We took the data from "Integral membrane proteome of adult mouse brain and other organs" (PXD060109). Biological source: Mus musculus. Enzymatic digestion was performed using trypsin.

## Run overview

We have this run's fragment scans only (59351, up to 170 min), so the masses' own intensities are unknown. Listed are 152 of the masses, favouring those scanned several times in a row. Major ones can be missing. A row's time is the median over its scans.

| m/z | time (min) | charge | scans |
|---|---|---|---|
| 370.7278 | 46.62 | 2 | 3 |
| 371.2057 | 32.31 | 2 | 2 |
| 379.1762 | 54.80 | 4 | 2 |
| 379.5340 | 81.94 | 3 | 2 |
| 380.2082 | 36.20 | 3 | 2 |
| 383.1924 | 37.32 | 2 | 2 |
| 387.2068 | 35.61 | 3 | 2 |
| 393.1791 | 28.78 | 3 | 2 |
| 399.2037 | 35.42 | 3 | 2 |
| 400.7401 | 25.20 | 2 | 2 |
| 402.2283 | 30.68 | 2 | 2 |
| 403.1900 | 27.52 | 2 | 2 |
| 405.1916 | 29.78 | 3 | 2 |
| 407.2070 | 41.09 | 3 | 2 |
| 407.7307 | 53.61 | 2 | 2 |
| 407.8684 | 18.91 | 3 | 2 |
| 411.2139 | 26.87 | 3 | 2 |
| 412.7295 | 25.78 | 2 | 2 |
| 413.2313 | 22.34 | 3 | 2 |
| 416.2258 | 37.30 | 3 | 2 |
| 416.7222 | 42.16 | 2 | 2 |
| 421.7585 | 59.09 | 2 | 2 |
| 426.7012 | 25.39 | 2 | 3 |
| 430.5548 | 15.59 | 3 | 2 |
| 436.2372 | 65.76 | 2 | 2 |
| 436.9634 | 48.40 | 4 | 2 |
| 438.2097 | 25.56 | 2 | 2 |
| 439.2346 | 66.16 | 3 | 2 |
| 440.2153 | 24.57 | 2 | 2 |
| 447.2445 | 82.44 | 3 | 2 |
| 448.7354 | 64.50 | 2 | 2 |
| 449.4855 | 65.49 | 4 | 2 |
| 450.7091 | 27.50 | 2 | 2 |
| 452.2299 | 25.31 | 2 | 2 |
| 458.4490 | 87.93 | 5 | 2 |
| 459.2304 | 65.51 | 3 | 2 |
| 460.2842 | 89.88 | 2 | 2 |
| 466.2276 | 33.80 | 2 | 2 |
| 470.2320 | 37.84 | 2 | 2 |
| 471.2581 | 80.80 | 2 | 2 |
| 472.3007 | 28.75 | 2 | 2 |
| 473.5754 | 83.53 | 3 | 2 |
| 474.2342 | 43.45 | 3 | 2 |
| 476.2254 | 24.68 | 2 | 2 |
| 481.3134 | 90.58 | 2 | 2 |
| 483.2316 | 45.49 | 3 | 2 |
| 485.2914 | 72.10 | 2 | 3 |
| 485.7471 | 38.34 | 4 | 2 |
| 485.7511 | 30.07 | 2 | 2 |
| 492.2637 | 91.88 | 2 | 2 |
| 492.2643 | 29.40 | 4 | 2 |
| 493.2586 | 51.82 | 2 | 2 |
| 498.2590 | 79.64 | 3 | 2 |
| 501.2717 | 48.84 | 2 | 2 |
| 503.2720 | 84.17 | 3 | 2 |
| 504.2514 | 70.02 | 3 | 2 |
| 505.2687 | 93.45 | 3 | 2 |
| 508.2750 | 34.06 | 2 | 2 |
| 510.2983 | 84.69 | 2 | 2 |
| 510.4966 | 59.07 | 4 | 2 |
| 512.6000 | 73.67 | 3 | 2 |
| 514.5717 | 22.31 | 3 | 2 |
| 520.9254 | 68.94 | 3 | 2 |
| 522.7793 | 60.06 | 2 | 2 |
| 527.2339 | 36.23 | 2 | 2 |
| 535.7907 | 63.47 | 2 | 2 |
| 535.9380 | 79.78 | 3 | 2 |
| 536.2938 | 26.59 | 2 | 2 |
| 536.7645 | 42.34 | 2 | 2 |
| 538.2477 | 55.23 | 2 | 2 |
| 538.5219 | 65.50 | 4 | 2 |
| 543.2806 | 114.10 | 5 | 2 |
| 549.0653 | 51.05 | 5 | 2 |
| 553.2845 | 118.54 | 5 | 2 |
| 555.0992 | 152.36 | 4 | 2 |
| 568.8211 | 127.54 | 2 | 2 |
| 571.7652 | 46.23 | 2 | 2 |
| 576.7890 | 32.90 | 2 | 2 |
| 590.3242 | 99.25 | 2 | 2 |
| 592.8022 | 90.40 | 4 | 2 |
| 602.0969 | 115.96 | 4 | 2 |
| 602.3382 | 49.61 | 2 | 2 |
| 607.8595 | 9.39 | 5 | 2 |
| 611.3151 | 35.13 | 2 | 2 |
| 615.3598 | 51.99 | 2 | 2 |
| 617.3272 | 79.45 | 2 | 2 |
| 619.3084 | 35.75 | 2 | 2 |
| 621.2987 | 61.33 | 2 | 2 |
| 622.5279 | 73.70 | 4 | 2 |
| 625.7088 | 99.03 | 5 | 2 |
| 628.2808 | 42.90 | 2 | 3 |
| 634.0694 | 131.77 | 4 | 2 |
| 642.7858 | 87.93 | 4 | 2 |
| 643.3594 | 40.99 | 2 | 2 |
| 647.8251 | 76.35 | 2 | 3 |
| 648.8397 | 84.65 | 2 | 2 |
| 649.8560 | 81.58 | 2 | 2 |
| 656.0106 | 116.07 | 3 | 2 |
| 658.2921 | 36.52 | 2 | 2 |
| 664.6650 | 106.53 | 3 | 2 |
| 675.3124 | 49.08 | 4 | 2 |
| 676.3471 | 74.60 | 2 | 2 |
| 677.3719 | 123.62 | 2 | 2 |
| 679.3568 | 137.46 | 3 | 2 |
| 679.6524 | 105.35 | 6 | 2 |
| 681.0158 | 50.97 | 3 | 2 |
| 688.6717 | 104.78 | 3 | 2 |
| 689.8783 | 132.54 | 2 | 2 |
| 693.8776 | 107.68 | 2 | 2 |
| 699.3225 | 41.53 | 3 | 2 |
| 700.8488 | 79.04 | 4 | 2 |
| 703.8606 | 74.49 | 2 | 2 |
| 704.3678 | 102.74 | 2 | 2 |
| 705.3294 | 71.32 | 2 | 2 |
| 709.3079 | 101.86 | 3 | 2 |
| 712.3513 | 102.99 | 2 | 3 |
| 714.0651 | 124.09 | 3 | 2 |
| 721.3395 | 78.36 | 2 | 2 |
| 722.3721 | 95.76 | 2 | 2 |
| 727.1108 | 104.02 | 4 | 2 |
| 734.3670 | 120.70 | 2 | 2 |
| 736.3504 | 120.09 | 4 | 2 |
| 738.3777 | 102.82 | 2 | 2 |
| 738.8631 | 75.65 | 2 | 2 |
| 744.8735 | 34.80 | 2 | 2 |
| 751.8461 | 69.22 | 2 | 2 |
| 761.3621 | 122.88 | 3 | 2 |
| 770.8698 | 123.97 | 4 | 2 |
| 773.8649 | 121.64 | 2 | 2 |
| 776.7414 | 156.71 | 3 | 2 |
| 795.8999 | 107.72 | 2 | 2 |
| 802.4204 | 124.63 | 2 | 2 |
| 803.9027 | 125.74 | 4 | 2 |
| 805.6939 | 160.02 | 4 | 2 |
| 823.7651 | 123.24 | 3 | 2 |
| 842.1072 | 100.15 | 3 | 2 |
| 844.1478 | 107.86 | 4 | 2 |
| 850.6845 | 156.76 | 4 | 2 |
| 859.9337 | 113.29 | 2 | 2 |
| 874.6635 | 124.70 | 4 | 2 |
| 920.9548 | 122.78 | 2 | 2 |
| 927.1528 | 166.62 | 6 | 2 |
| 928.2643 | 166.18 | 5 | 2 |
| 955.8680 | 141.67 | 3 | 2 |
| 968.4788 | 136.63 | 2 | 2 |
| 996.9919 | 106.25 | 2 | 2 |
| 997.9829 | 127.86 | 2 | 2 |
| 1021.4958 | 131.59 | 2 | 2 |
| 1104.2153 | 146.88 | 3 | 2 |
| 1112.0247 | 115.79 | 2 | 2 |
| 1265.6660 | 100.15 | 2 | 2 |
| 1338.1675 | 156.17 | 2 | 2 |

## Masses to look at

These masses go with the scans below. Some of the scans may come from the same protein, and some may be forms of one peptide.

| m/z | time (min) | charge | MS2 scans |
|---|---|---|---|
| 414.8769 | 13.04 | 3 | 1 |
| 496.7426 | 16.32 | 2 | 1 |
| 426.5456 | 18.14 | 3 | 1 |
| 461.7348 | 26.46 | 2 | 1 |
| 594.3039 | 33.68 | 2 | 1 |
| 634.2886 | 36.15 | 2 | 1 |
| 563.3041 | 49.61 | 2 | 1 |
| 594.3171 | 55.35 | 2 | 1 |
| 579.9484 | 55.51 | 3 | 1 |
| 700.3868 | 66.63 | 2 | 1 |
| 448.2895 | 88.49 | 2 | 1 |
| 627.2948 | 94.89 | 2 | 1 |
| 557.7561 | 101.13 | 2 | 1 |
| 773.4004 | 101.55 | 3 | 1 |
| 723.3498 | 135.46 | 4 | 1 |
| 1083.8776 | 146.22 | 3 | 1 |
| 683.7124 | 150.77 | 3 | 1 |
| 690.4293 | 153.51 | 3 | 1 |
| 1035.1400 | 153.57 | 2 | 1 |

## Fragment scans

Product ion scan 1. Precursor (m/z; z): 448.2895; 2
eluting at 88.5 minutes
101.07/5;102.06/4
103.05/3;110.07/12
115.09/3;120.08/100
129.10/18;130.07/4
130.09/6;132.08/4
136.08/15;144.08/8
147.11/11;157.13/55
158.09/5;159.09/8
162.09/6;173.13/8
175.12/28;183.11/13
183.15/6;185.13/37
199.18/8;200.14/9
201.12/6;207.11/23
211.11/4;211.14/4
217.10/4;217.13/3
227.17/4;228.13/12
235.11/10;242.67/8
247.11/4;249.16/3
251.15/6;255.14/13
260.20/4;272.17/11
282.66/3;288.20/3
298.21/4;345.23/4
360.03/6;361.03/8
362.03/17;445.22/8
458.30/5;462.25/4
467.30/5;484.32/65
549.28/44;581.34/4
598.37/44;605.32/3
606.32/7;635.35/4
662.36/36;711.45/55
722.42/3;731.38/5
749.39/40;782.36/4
Interpreted peaks:
175.12 → y1
484.32 → y4
242.67 → y4++
598.37 → y5
711.45 → y6
185.13 → b2
298.21 → b3
158.09 → y1-NH3
467.30 → y4-NH3
581.34 → y5-NH3
157.13 → a2
Candidates, best first:
1. ALLNPLVR (secure, 98%)
Source protein: Glutathione hydrolase 6 (Ggt6, Q6PDE7)

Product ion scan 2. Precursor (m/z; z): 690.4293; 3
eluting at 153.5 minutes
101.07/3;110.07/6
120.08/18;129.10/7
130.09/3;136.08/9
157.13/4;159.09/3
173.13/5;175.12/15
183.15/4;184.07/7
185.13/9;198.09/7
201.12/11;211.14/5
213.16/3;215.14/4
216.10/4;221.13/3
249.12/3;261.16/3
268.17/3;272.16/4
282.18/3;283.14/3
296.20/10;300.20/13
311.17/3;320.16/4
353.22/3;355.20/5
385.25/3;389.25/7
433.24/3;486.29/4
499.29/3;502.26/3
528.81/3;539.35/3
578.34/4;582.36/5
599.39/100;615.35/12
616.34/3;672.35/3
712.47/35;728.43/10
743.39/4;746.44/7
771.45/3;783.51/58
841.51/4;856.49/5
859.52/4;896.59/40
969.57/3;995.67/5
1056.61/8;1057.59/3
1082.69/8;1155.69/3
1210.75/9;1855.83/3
Interpreted peaks:
175.12 → y1
389.25 → y3
599.39 → y5
300.20 → y5++
712.47 → y6
783.51 → y7
896.59 → y8
995.67 → y9
1082.69 → y10
1210.75 → y12
201.12 → b2
385.25 → b4
486.29 → b5
746.44 → b7
859.52 → b8
582.36 → y5-NH3
296.20 → b3-H2O
615.35 → b6-H2O
728.43 → b7-H2O
841.51 → b8-H2O
969.57 → b10-H2O
1056.61 → b11-H2O
1155.69 → b12-H2O
173.13 → a2
157.13 → internal LA-CO
183.15 → internal LP-CO
185.13 → internal LA
198.09 → internal GAS-H2O
211.14 → internal LP
213.16 → internal VL
215.14 → internal LT
216.10 → internal GAS
249.12 → internal TF
261.16 → internal FL
272.16 → internal SLA
282.18 → internal ALP
320.16 → internal ATF
433.24 → internal LATF
120.08 → imm F
Candidates, best first:
1. LSLATFLLGASVLALPLLTR (secure, 99%)
Source protein: Protein-S-isoprenylcysteine O-methyltransferase (Icmt, Q9EQK7)

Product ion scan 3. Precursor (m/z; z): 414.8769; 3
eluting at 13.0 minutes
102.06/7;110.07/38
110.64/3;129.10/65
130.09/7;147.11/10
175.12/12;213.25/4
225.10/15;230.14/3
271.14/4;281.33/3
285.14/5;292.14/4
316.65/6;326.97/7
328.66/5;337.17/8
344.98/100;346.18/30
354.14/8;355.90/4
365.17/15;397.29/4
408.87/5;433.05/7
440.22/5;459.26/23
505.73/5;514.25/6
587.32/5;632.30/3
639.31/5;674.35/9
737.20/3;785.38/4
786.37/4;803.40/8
Interpreted peaks:
175.12 → y1
346.18 → y3
459.26 → y4
230.14 → y4++
587.32 → y5
674.35 → y6
803.40 → y7
514.25 → y9++
440.22 → b4
285.14 → b5++
328.66 → b6++
785.38 → y7-H2O
786.37 → y7-NH3
505.73 → y9-NH3++
408.87 → precursor-H2O+++
354.14 → internal SHE
102.06 → imm E
110.07 → imm H
Candidates, best first:
1. SKSHESQLGNR (secure, 99%)
Source protein: Kinase suppressor of Ras 1 (Ksr1, Q61097)

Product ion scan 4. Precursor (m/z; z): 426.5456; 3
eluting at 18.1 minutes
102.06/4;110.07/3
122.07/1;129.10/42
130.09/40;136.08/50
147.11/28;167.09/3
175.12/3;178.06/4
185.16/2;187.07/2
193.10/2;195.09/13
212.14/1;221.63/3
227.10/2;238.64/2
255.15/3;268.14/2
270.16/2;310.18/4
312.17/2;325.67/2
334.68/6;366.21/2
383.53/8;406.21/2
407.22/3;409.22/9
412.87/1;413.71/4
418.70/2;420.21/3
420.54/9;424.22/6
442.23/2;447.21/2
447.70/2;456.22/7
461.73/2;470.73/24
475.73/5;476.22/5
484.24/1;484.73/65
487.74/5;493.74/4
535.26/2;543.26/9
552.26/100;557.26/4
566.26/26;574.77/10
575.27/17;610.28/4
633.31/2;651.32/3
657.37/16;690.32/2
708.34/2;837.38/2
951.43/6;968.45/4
Interpreted peaks:
147.11 → y1
310.18 → y2
424.22 → y4
610.28 → y6
383.53 → y10+++
221.63 → b3++
270.16 → b4++
334.68 → b5++
456.22 → b8++
968.45 → b9
484.73 → b9++
566.26 → b10++
129.10 → y1-H2O
130.09 → y1-NH3
406.21 → y4-H2O
487.74 → y9-H2O++
268.14 → b2-H2O
651.32 → b5-NH3
325.67 → b5-H2O++
708.34 → b6-NH3
837.38 → b7-NH3
418.70 → b7-H2O++
447.21 → b8-H2O++
447.70 → b8-NH3++
951.43 → b9-NH3
475.73 → b9-H2O++
476.22 → b9-NH3++
557.26 → b10-H2O++
102.06 → a1
420.54 → precursor-H2O+++
187.07 → internal EG
227.10 → internal PE
136.08 → imm Y
Candidates, best first:
1. ERRPEGEGGYK (secure, 99%)
Source protein: Cadherin-related family member 5 (Cdhr5, Q8VHF2)

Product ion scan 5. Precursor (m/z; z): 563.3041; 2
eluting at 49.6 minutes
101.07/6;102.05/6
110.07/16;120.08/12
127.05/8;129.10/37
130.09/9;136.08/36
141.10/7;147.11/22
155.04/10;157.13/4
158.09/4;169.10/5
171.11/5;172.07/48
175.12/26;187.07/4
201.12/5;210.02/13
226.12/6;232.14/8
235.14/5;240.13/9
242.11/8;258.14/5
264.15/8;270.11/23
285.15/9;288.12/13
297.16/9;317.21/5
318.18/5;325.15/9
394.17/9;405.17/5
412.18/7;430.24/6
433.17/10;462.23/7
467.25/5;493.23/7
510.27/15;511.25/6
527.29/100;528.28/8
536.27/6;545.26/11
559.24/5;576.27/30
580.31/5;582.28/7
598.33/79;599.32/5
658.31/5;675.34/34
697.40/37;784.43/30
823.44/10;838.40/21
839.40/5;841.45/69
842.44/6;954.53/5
Interpreted peaks:
175.12 → y1
527.29 → y5
598.33 → y6
697.40 → y7
784.43 → y8
841.45 → y9
954.53 → y10
172.07 → b2
285.15 → b3
528.28 → b6
158.09 → y1-NH3
823.44 → y9-H2O
155.04 → b2-NH3
325.15 → b4-NH3
412.18 → b5-NH3
510.27 → b6-H2O
511.25 → b6-NH3
582.28 → b7-NH3
141.10 → internal AP-CO
169.10 → internal AP
171.11 → internal LG
240.13 → internal LGS-H2O
258.14 → internal LGS
Candidates, best first:
1. GNLGSVAPPASR (secure, 99%)
Source protein: Glutathione hydrolase 6 (Ggt6, Q6PDE7)

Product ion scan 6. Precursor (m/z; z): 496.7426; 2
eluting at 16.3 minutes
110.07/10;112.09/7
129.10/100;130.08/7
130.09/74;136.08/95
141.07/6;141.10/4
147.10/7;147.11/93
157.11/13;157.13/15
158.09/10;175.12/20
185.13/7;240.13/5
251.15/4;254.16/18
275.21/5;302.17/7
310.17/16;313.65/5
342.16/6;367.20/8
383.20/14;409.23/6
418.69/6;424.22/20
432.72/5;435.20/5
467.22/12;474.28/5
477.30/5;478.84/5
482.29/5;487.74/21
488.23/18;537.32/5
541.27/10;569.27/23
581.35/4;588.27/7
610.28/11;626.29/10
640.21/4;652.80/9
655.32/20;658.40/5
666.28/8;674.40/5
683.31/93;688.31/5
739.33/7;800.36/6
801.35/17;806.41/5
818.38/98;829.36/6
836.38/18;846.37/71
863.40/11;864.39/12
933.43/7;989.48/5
Compared with scan 4, the neutral mass is about 285.14 Da lighter. Recurring here: scan 4's y1, y2, y4 and y6. Moved by the same mass, divided by the ion's charge: scan 4's b8++ to 313.65 (b6++ here), b9 to 683.31 (b7 here), b9++ to 342.16 (b7++ here).
Interpreted peaks:
147.11 → y1
310.17 → y2
367.20 → y3
424.22 → y4
610.28 → y6
739.33 → y7
836.38 → y8
418.69 → y8++
254.16 → b2
383.20 → b3
569.27 → b5
626.29 → b6
313.65 → b6++
683.31 → b7
342.16 → b7++
846.37 → b8
129.10 → y1-H2O
130.09 → y1-NH3
818.38 → y8-H2O
666.28 → b7-NH3
829.36 → b8-NH3
541.27 → a5
655.32 → a7
487.74 → precursor-H2O++
488.23 → precursor-NH3++
112.09 → imm R-NH3
136.08 → imm Y
Candidates, best first:
1. RPEGEGGYK (secure, 99%)
Source protein: Cadherin-related family member 5 (Cdhr5, Q8VHF2)

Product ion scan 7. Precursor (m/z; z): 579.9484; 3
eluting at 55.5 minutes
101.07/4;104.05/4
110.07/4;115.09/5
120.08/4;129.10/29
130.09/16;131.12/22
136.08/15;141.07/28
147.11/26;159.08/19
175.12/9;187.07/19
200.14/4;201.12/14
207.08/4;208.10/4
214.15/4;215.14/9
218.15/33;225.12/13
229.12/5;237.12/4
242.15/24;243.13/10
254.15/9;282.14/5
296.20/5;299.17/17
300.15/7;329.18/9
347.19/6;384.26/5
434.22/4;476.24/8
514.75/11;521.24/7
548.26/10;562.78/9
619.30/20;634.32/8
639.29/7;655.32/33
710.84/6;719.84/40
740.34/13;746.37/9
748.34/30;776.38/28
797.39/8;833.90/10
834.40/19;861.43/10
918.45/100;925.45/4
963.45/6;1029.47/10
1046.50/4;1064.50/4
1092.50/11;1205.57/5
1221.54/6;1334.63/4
Interpreted peaks:
147.11 → y1
218.15 → y2
347.19 → y3
476.24 → y4
639.29 → y5
740.34 → y6
655.32 → y11++
719.84 → y12++
776.38 → y13++
833.90 → y14++
187.07 → b2
300.15 → b3
129.10 → y1-H2O
130.09 → y1-NH3
200.14 → y2-H2O
201.12 → y2-NH3
329.18 → y3-H2O
710.84 → y12-H2O++
282.14 → b3-H2O
159.08 → a2
101.07 → imm Q
136.08 → imm Y
834.40 → y14++ M+1
Candidates, best first:
1. ADLEAQRDVTYEEAK (secure, 99%)
Source protein: Ras-related protein Rab-14 (Rab14, Q91V41)

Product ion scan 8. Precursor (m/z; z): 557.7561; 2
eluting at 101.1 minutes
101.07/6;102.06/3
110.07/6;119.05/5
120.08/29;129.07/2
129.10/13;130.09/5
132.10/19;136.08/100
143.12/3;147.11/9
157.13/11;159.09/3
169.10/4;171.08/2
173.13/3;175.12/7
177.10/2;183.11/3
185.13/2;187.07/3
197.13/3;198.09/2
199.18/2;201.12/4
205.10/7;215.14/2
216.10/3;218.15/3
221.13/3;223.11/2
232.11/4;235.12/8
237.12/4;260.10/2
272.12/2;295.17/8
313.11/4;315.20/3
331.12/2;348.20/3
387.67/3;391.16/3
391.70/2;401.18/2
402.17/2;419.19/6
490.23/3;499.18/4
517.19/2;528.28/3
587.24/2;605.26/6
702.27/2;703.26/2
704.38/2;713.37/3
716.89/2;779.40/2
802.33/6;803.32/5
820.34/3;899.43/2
Interpreted peaks:
132.10 → y1
295.17 → y2
205.10 → b2
419.19 → b4
490.23 → b5
605.26 → b6
820.34 → b8
401.18 → b4-H2O
587.24 → b6-H2O
702.27 → b7-NH3
802.33 → b8-H2O
803.32 → b8-NH3
177.10 → a2
187.07 → internal DA
198.09 → internal NT-H2O
216.10 → internal NT
272.12 → internal GVD
313.11 → internal DNT-H2O
331.12 → internal DNT
120.08 → imm F
136.08 → imm Y
Candidates, best first:
1. FGVDADNTYI (secure, 99%)
Source protein: Cadherin-related family member 5 (Cdhr5, Q8VHF2)

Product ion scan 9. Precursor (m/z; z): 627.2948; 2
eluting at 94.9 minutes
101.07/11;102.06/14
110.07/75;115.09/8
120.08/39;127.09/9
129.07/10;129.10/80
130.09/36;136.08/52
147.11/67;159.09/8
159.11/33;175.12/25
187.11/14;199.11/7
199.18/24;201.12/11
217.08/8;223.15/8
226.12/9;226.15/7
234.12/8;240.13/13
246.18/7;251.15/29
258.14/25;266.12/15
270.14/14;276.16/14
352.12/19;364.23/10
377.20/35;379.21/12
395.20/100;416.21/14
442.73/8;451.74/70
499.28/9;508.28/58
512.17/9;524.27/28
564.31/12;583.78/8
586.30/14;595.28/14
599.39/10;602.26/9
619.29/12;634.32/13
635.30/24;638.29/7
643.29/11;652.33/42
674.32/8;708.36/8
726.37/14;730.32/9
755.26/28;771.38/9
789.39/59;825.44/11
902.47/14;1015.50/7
Interpreted peaks:
147.11 → y1
276.16 → y2
377.20 → y3
524.27 → y4
652.33 → y5
789.39 → y6
395.20 → y6++
902.47 → y7
451.74 → y7++
508.28 → y8++
583.78 → y9++
352.12 → b3
602.26 → b5
730.32 → b6
129.10 → y1-H2O
130.09 → y1-NH3
258.14 → y2-H2O
634.32 → y5-H2O
635.30 → y5-NH3
771.38 → y6-H2O
442.73 → y7-H2O++
499.28 → y8-H2O++
223.15 → internal LH-CO
251.15 → internal LH
266.12 → internal HQ
364.23 → internal LLH
379.21 → internal LHQ
101.07 → imm Q
102.06 → imm E
110.07 → imm H
120.08 → imm F
Candidates, best first:
1. SC(+47.98)LLHQFTEK (probable, 90%)
Source protein: Ras-related protein Rab-14 (Rab14, Q91V41)

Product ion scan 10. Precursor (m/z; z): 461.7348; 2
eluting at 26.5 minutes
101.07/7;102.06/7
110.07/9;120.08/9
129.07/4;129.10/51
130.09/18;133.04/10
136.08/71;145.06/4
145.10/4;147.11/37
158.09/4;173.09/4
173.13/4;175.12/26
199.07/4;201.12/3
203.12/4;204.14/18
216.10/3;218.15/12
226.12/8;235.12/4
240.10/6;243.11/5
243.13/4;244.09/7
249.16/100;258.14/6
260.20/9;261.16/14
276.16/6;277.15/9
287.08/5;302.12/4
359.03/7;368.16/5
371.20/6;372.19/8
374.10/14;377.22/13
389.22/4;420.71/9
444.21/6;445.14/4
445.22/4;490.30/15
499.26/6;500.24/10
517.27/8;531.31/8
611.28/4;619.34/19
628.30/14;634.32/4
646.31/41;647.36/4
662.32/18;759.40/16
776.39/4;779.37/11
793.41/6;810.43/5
Interpreted peaks:
147.11 → y1
793.41 → y6
244.09 → b2
372.19 → b3
500.24 → b4
129.10 → y1-H2O
130.09 → y1-NH3
277.15 → y2-NH3
776.39 → y6-NH3
611.28 → b5-H2O
102.06 → a1
216.10 → a2
101.07 → imm Q
120.08 → imm F
Candidates, best first:
1. ENKQEFK (uncertain, 60%)
Source protein: Spermatogenesis associated glutamate (E)-rich protein 4A1 (Speer4a1, F8VPX6), if the peptide is right

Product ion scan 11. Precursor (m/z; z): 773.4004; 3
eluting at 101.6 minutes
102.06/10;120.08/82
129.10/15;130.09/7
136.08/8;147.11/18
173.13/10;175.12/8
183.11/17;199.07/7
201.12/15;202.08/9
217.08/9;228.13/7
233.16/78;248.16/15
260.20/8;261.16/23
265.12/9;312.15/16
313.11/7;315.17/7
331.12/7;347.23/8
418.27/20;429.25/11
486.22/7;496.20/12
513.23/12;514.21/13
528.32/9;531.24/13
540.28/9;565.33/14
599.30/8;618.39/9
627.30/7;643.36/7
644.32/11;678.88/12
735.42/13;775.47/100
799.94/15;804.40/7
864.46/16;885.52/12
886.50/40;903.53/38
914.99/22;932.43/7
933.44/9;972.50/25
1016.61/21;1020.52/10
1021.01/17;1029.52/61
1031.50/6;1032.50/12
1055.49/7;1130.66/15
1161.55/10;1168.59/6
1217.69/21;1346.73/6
Interpreted peaks:
147.11 → y1
260.20 → y2
418.27 → y4
618.39 → y6
643.36 → y12++
678.88 → y13++
735.42 → y14++
799.94 → y15++
864.46 → y16++
914.99 → y17++
972.50 → y18++
1029.52 → y19++
261.16 → b2
129.10 → y1-H2O
130.09 → y1-NH3
201.12 → y4-NH3++
1020.52 → y19-H2O++
233.16 → a2
199.07 → internal DT-H2O
217.08 → internal DT
228.13 → internal LN
313.11 → internal NDT-H2O
331.12 → internal NDT
102.06 → imm E
120.08 → imm F
Candidates, best first:
1. FLNDTEELAVARPEDTVGTLK (secure, 99%)
Source protein: Transmembrane and ubiquitin-like domain-containing protein 2 (Tmub2, Q3V209)
Apparently also in the isolation window: LSESNIQPIFAVTK, charge 2, m/z 773.93; its peaks: y2 248.16, y3 347.23, b5 531.24, y5 565.33, b6 644.32, y7 775.47, y8 903.53, y9 1016.61, y10 1130.66, y11 1217.69, y12 1346.73

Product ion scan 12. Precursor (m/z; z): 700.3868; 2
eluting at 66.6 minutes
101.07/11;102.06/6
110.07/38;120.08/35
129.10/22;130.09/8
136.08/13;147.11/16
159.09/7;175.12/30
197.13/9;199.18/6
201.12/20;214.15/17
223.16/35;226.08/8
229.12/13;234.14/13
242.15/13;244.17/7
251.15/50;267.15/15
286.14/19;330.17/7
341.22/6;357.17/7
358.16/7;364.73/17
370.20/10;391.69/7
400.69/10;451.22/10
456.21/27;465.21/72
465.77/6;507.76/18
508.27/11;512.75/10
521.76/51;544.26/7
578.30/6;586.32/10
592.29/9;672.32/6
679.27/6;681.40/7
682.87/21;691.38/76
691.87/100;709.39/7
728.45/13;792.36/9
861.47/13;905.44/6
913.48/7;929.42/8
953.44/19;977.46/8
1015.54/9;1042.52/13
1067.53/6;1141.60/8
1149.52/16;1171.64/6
Interpreted peaks:
175.12 → y1
728.45 → y6
364.73 → y6++
242.15 → b2
341.22 → b3
672.32 → b6
913.48 → y8-NH3
1042.52 → y9-NH3
1141.60 → y10-NH3
101.07 → a1
214.15 → a2
691.38 → precursor-H2O++
691.87 → precursor-NH3++
102.06 → imm E
Candidates, best first:
1. QLVESDINGLRR (favoured, 65%)
2. QLVESDLNGLRR (outside chance, 20%)

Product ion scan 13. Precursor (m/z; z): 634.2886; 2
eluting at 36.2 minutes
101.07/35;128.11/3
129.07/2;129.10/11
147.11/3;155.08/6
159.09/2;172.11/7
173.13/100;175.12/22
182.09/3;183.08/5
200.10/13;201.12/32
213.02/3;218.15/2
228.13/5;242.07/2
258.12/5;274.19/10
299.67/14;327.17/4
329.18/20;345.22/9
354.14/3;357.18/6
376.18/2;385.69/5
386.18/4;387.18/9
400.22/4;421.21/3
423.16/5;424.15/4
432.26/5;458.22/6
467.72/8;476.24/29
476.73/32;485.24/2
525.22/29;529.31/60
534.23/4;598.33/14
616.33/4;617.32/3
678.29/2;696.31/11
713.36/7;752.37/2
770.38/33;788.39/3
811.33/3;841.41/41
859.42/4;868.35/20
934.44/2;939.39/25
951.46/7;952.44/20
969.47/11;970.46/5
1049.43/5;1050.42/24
Interpreted peaks:
175.12 → y1
274.19 → y2
345.22 → y3
432.26 → y4
529.31 → y5
696.31 → y6
811.33 → y7
868.35 → y8
939.39 → y9
534.23 → y10++
201.12 → b2
329.18 → b3
400.22 → b4
598.33 → y6-H3PO4
678.29 → y6-H2O
299.67 → y6-H3PO4++
713.36 → y7-H3PO4
357.18 → y7-H3PO4++
770.38 → y8-H3PO4
385.69 → y8-H3PO4++
841.41 → y9-H3PO4
421.21 → y9-H3PO4++
969.47 → y10-H3PO4
1049.43 → y10-H2O
1050.42 → y10-NH3
485.24 → y10-H3PO4++
525.22 → y10-H2O++
173.13 → a2
129.07 → internal AG
172.11 → internal QA-CO
200.10 → internal QA
228.13 → internal VQ
101.07 → imm Q
Candidates, best first:
1. TVQAGDS(+79.97)PSAVR (secure, 99%)
Source protein: Cadherin-related family member 5 (Cdhr5, Q8VHF2)

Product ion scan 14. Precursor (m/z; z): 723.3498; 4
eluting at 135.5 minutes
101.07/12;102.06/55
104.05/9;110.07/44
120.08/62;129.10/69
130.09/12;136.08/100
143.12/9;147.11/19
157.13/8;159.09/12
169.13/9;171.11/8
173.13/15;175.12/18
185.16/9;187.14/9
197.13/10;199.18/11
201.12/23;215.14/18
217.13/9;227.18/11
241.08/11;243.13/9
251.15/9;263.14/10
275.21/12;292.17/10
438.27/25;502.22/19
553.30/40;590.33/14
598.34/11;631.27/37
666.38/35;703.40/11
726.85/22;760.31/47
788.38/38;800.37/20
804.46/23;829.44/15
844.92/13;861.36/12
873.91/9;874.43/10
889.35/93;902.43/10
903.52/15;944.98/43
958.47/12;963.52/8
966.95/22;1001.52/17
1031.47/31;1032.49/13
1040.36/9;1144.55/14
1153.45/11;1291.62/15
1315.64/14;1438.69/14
Interpreted peaks:
147.11 → y1
275.21 → y2
438.27 → y3
553.30 → y4
666.38 → y5
829.44 → y6
958.47 → y7
1144.55 → y9
1291.62 → y10
1438.69 → y11
788.38 → y12++
844.92 → y13++
944.98 → y15++
1001.52 → y16++
502.22 → b4
631.27 → b5
760.31 → b6
889.35 → b7
1315.64 → b11
726.85 → b12++
800.37 → b13++
873.91 → b14++
902.43 → b15++
966.95 → b16++
1031.47 → b17++
129.10 → y1-H2O
130.09 → y1-NH3
861.36 → a7
173.13 → internal IS-CO
199.18 → internal LI-CO
201.12 → internal IS
215.14 → internal EI-CO
227.18 → internal LI
243.13 → internal EI
251.15 → internal IH
292.17 → internal YK
102.06 → imm E
110.07 → imm H
120.08 → imm F
136.08 → imm Y
Candidates, best first:
1. DRTEEEEISLIHFFGEEYLDYKK (secure, 99%)
Source protein: Protein-S-isoprenylcysteine O-methyltransferase (Icmt, Q9EQK7)

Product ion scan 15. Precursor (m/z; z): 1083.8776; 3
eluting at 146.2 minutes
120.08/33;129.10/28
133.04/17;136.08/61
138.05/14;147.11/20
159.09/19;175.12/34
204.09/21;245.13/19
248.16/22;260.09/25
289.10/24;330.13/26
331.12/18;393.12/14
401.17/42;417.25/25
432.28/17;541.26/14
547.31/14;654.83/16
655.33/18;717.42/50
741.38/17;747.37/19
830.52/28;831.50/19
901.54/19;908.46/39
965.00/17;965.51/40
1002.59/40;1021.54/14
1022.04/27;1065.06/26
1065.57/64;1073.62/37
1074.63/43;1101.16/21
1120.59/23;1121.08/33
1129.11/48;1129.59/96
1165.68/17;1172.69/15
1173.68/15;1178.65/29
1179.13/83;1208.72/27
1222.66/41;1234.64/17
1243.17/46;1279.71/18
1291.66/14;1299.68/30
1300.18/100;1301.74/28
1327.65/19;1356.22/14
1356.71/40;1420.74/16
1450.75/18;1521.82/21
Interpreted peaks:
175.12 → y1
417.25 → y3
908.46 → y16++
965.00 → y17++
1021.54 → y18++
1065.06 → y19++
1356.22 → y24++
1120.59 → y20-NH3++
393.12 → b3-H2O
133.04 → imm C(cam)
136.08 → imm Y
1022.04 → y18++ M+1
1065.57 → y19++ M+1
1356.71 → y24++ M+1
Candidates, best first:
1. YSC(+57.02)QLNQVQSLISNVESQLAEIRGDLER (probable, 90%)
Apparently also in the isolation window: SGDAPLTVNELGTAYVSATTGAVATALGLNALTK, charge 3, m/z 1083.24; its peaks: y1 147.11, y2 248.16, b3 260.09, b4 331.12, y4 432.28, b6 541.26, b8 741.38

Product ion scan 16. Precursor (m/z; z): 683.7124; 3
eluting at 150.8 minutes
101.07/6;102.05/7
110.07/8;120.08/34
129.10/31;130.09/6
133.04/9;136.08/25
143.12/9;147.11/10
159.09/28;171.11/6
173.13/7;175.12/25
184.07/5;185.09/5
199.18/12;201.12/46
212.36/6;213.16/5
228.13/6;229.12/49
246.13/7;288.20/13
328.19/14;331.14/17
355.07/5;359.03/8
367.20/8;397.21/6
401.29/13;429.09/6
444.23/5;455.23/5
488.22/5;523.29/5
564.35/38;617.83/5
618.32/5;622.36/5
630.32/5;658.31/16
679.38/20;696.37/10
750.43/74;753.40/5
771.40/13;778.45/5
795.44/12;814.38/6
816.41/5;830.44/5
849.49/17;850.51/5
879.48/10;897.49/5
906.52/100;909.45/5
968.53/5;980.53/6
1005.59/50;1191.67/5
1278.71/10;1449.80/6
Interpreted peaks:
175.12 → y1
288.20 → y2
401.29 → y3
564.35 → y4
750.43 → y5
849.49 → y6
906.52 → y7
1005.59 → y8
1191.67 → y10
1278.71 → y11
229.12 → b2
328.19 → b3
488.22 → b4
658.31 → b6
771.40 → b7
367.20 → y5-NH3++
753.40 → b7-H2O
201.12 → a2
630.32 → a6
143.12 → internal LG-CO
171.11 → internal LG
213.16 → internal LV
331.14 → internal C(+57.02)LG
133.04 → imm C(cam)
136.08 → imm Y
159.09 → imm W
Candidates, best first:
1. DLVC(+57.02)LGLSSVVGVWYLLR (secure, 99%)
Source protein: Signal peptide peptidase (Hm13, Q9D8V0)

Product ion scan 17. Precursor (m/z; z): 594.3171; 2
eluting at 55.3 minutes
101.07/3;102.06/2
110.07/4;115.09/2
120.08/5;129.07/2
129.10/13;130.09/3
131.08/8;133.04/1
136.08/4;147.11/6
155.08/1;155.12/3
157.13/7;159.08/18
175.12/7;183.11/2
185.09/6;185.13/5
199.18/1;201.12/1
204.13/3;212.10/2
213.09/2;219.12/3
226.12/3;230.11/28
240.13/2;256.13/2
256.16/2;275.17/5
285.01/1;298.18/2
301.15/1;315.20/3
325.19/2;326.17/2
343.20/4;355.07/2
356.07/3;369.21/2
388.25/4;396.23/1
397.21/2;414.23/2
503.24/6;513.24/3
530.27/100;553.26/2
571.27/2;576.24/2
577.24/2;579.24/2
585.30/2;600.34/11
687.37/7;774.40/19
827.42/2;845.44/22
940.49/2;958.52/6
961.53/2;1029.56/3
Interpreted peaks:
147.11 → y1
204.13 → y2
275.17 → y3
388.25 → y4
600.34 → y6
687.37 → y7
774.40 → y8
845.44 → y9
958.52 → y10
1029.56 → y11
159.08 → b2
230.11 → b3
343.20 → b4
414.23 → b5
129.10 → y1-H2O
130.09 → y1-NH3
827.42 → y9-H2O
212.10 → b3-H2O
325.19 → b4-H2O
396.23 → b5-H2O
131.08 → a2
315.20 → a4
101.07 → internal AG-CO
129.07 → internal AG
157.13 → internal AL-CO
185.09 → internal SP
185.13 → internal AL
213.09 → internal PD
256.16 → internal AAL
326.17 → internal PDL
397.21 → internal PDLA
Candidates, best first:
1. SAALASSPDLAGK (secure, 99%)
Source protein: Glutathione hydrolase 6 (Ggt6, Q6PDE7)

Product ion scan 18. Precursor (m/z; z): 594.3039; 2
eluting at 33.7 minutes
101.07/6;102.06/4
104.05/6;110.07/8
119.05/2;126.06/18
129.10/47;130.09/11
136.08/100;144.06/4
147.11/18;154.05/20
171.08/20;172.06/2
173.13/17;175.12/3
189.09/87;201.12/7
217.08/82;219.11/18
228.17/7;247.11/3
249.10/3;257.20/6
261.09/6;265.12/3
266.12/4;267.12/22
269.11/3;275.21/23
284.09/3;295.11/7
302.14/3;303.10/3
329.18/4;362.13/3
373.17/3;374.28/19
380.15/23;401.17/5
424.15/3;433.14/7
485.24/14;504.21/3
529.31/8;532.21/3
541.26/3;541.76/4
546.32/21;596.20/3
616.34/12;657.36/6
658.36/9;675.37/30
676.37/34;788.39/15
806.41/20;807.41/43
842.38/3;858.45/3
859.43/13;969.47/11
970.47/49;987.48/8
Relative to scan 13, the neutral mass is about 79.97 Da lighter. Recurring here: scan 13's b2, b3 and y1. Moved by the same mass: that scan's y6 to 616.34, y8 to 788.39, y9 to 859.43.
Interpreted peaks:
175.12 → y1
616.34 → y6
788.39 → y8
859.43 → y9
987.48 → y10
201.12 → b2
329.18 → b3
969.47 → y10-H2O
485.24 → y10-H2O++
173.13 → a2
101.07 → imm Q
Candidates, best first:
1. TVQAGDSPSAVR (secure, 99%)
Source protein: Cadherin-related family member 5 (Cdhr5, Q8VHF2)
Apparently also in the isolation window: SEYMEGDVKK, charge 2, m/z 593.28; its peaks: y1 147.11, b2 217.08, y2 275.21, y3 374.28, b3 380.15, y5 546.32, y6 675.37, y7 806.41

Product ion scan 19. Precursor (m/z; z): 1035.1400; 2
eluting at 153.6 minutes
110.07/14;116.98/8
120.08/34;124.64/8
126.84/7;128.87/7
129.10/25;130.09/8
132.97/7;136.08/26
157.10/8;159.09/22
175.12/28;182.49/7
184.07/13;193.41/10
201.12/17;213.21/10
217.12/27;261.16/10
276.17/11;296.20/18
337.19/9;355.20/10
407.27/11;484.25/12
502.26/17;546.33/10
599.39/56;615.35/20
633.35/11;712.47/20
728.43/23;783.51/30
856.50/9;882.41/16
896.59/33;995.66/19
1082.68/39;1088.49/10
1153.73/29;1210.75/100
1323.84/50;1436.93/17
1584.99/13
Same neutral mass as scan 2, at another charge and at about the same time. Shared peaks include scan 2's y1, y5, y6, y7, y8, y9, y10 and y12.
Interpreted peaks:
175.12 → y1
276.17 → y2
599.39 → y5
712.47 → y6
783.51 → y7
896.59 → y8
995.66 → y9
1082.68 → y10
1153.73 → y11
1210.75 → y12
1323.84 → y13
1436.93 → y14
201.12 → b2
633.35 → b6
296.20 → b3-H2O
615.35 → b6-H2O
728.43 → b7-H2O
261.16 → internal FL
120.08 → imm F
Candidates, best first:
1. LSLATFLLGASVLALPLLTR (secure, 99%)
Source protein: Protein-S-isoprenylcysteine O-methyltransferase (Icmt, Q9EQK7)

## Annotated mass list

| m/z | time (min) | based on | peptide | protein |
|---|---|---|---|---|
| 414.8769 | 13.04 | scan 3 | SKSHESQLGNR | Ksr1 |
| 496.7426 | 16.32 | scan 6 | RPEGEGGYK | Cdhr5 |
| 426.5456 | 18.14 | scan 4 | ERRPEGEGGYK | Cdhr5 |
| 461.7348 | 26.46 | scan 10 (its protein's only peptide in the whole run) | ENKQEFK (uncertain) | Speer4a1, if the peptide is right (rests on one peptide) |
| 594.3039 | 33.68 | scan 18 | TVQAGDSPSAVR | Cdhr5 |
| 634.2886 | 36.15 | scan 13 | TVQAGDS(+79.97)PSAVR | Cdhr5 |
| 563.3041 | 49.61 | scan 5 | GNLGSVAPPASR | Ggt6 |
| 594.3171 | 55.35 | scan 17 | SAALASSPDLAGK | Ggt6 |
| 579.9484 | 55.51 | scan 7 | ADLEAQRDVTYEEAK | Rab14 |
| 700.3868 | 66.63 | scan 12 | QLVESDINGLRR (I or L uncertain) | - |
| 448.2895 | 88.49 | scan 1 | ALLNPLVR | Ggt6 |
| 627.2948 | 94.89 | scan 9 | SC(+47.98)LLHQFTEK | Rab14 |
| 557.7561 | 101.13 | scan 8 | FGVDADNTYI | Cdhr5 |
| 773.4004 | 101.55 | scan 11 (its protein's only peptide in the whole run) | FLNDTEELAVARPEDTVGTLK | Tmub2 (rests on one peptide) |
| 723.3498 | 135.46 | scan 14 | DRTEEEEISLIHFFGEEYLDYKK | Icmt |
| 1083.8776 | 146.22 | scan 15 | YSC(+57.02)QLNQVQSLISNVESQLAEIRGDLER | - |
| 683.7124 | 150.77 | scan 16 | DLVC(+57.02)LGLSSVVGVWYLLR | Hm13 |
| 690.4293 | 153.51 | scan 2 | LSLATFLLGASVLALPLLTR | Icmt |
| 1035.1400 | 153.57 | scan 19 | LSLATFLLGASVLALPLLTR | Icmt |

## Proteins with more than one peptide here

- Scans 1, 5 and 17: 3 peptides of Glutathione hydrolase 6 (Ggt6, Q6PDE7). These scans cover residues 88-99 and 268-288 of its 497 residues.
- Scans 2, 14 and 19: 2 peptides of Protein-S-isoprenylcysteine O-methyltransferase (Icmt, Q9EQK7). These scans cover residues 15-34 and 245-267 of its 283 residues.
- Scans 4, 6, 8, 13 and 18: 4 peptides of Cadherin-related family member 5 (Cdhr5, Q8VHF2). These scans cover residues 747-758, 764-774 and 822-831 of its 831 residues.
- Scans 7 and 9: 2 peptides of Ras-related protein Rab-14 (Rab14, Q91V41). These scans cover residues 25-34 and 126-140 of its 215 residues.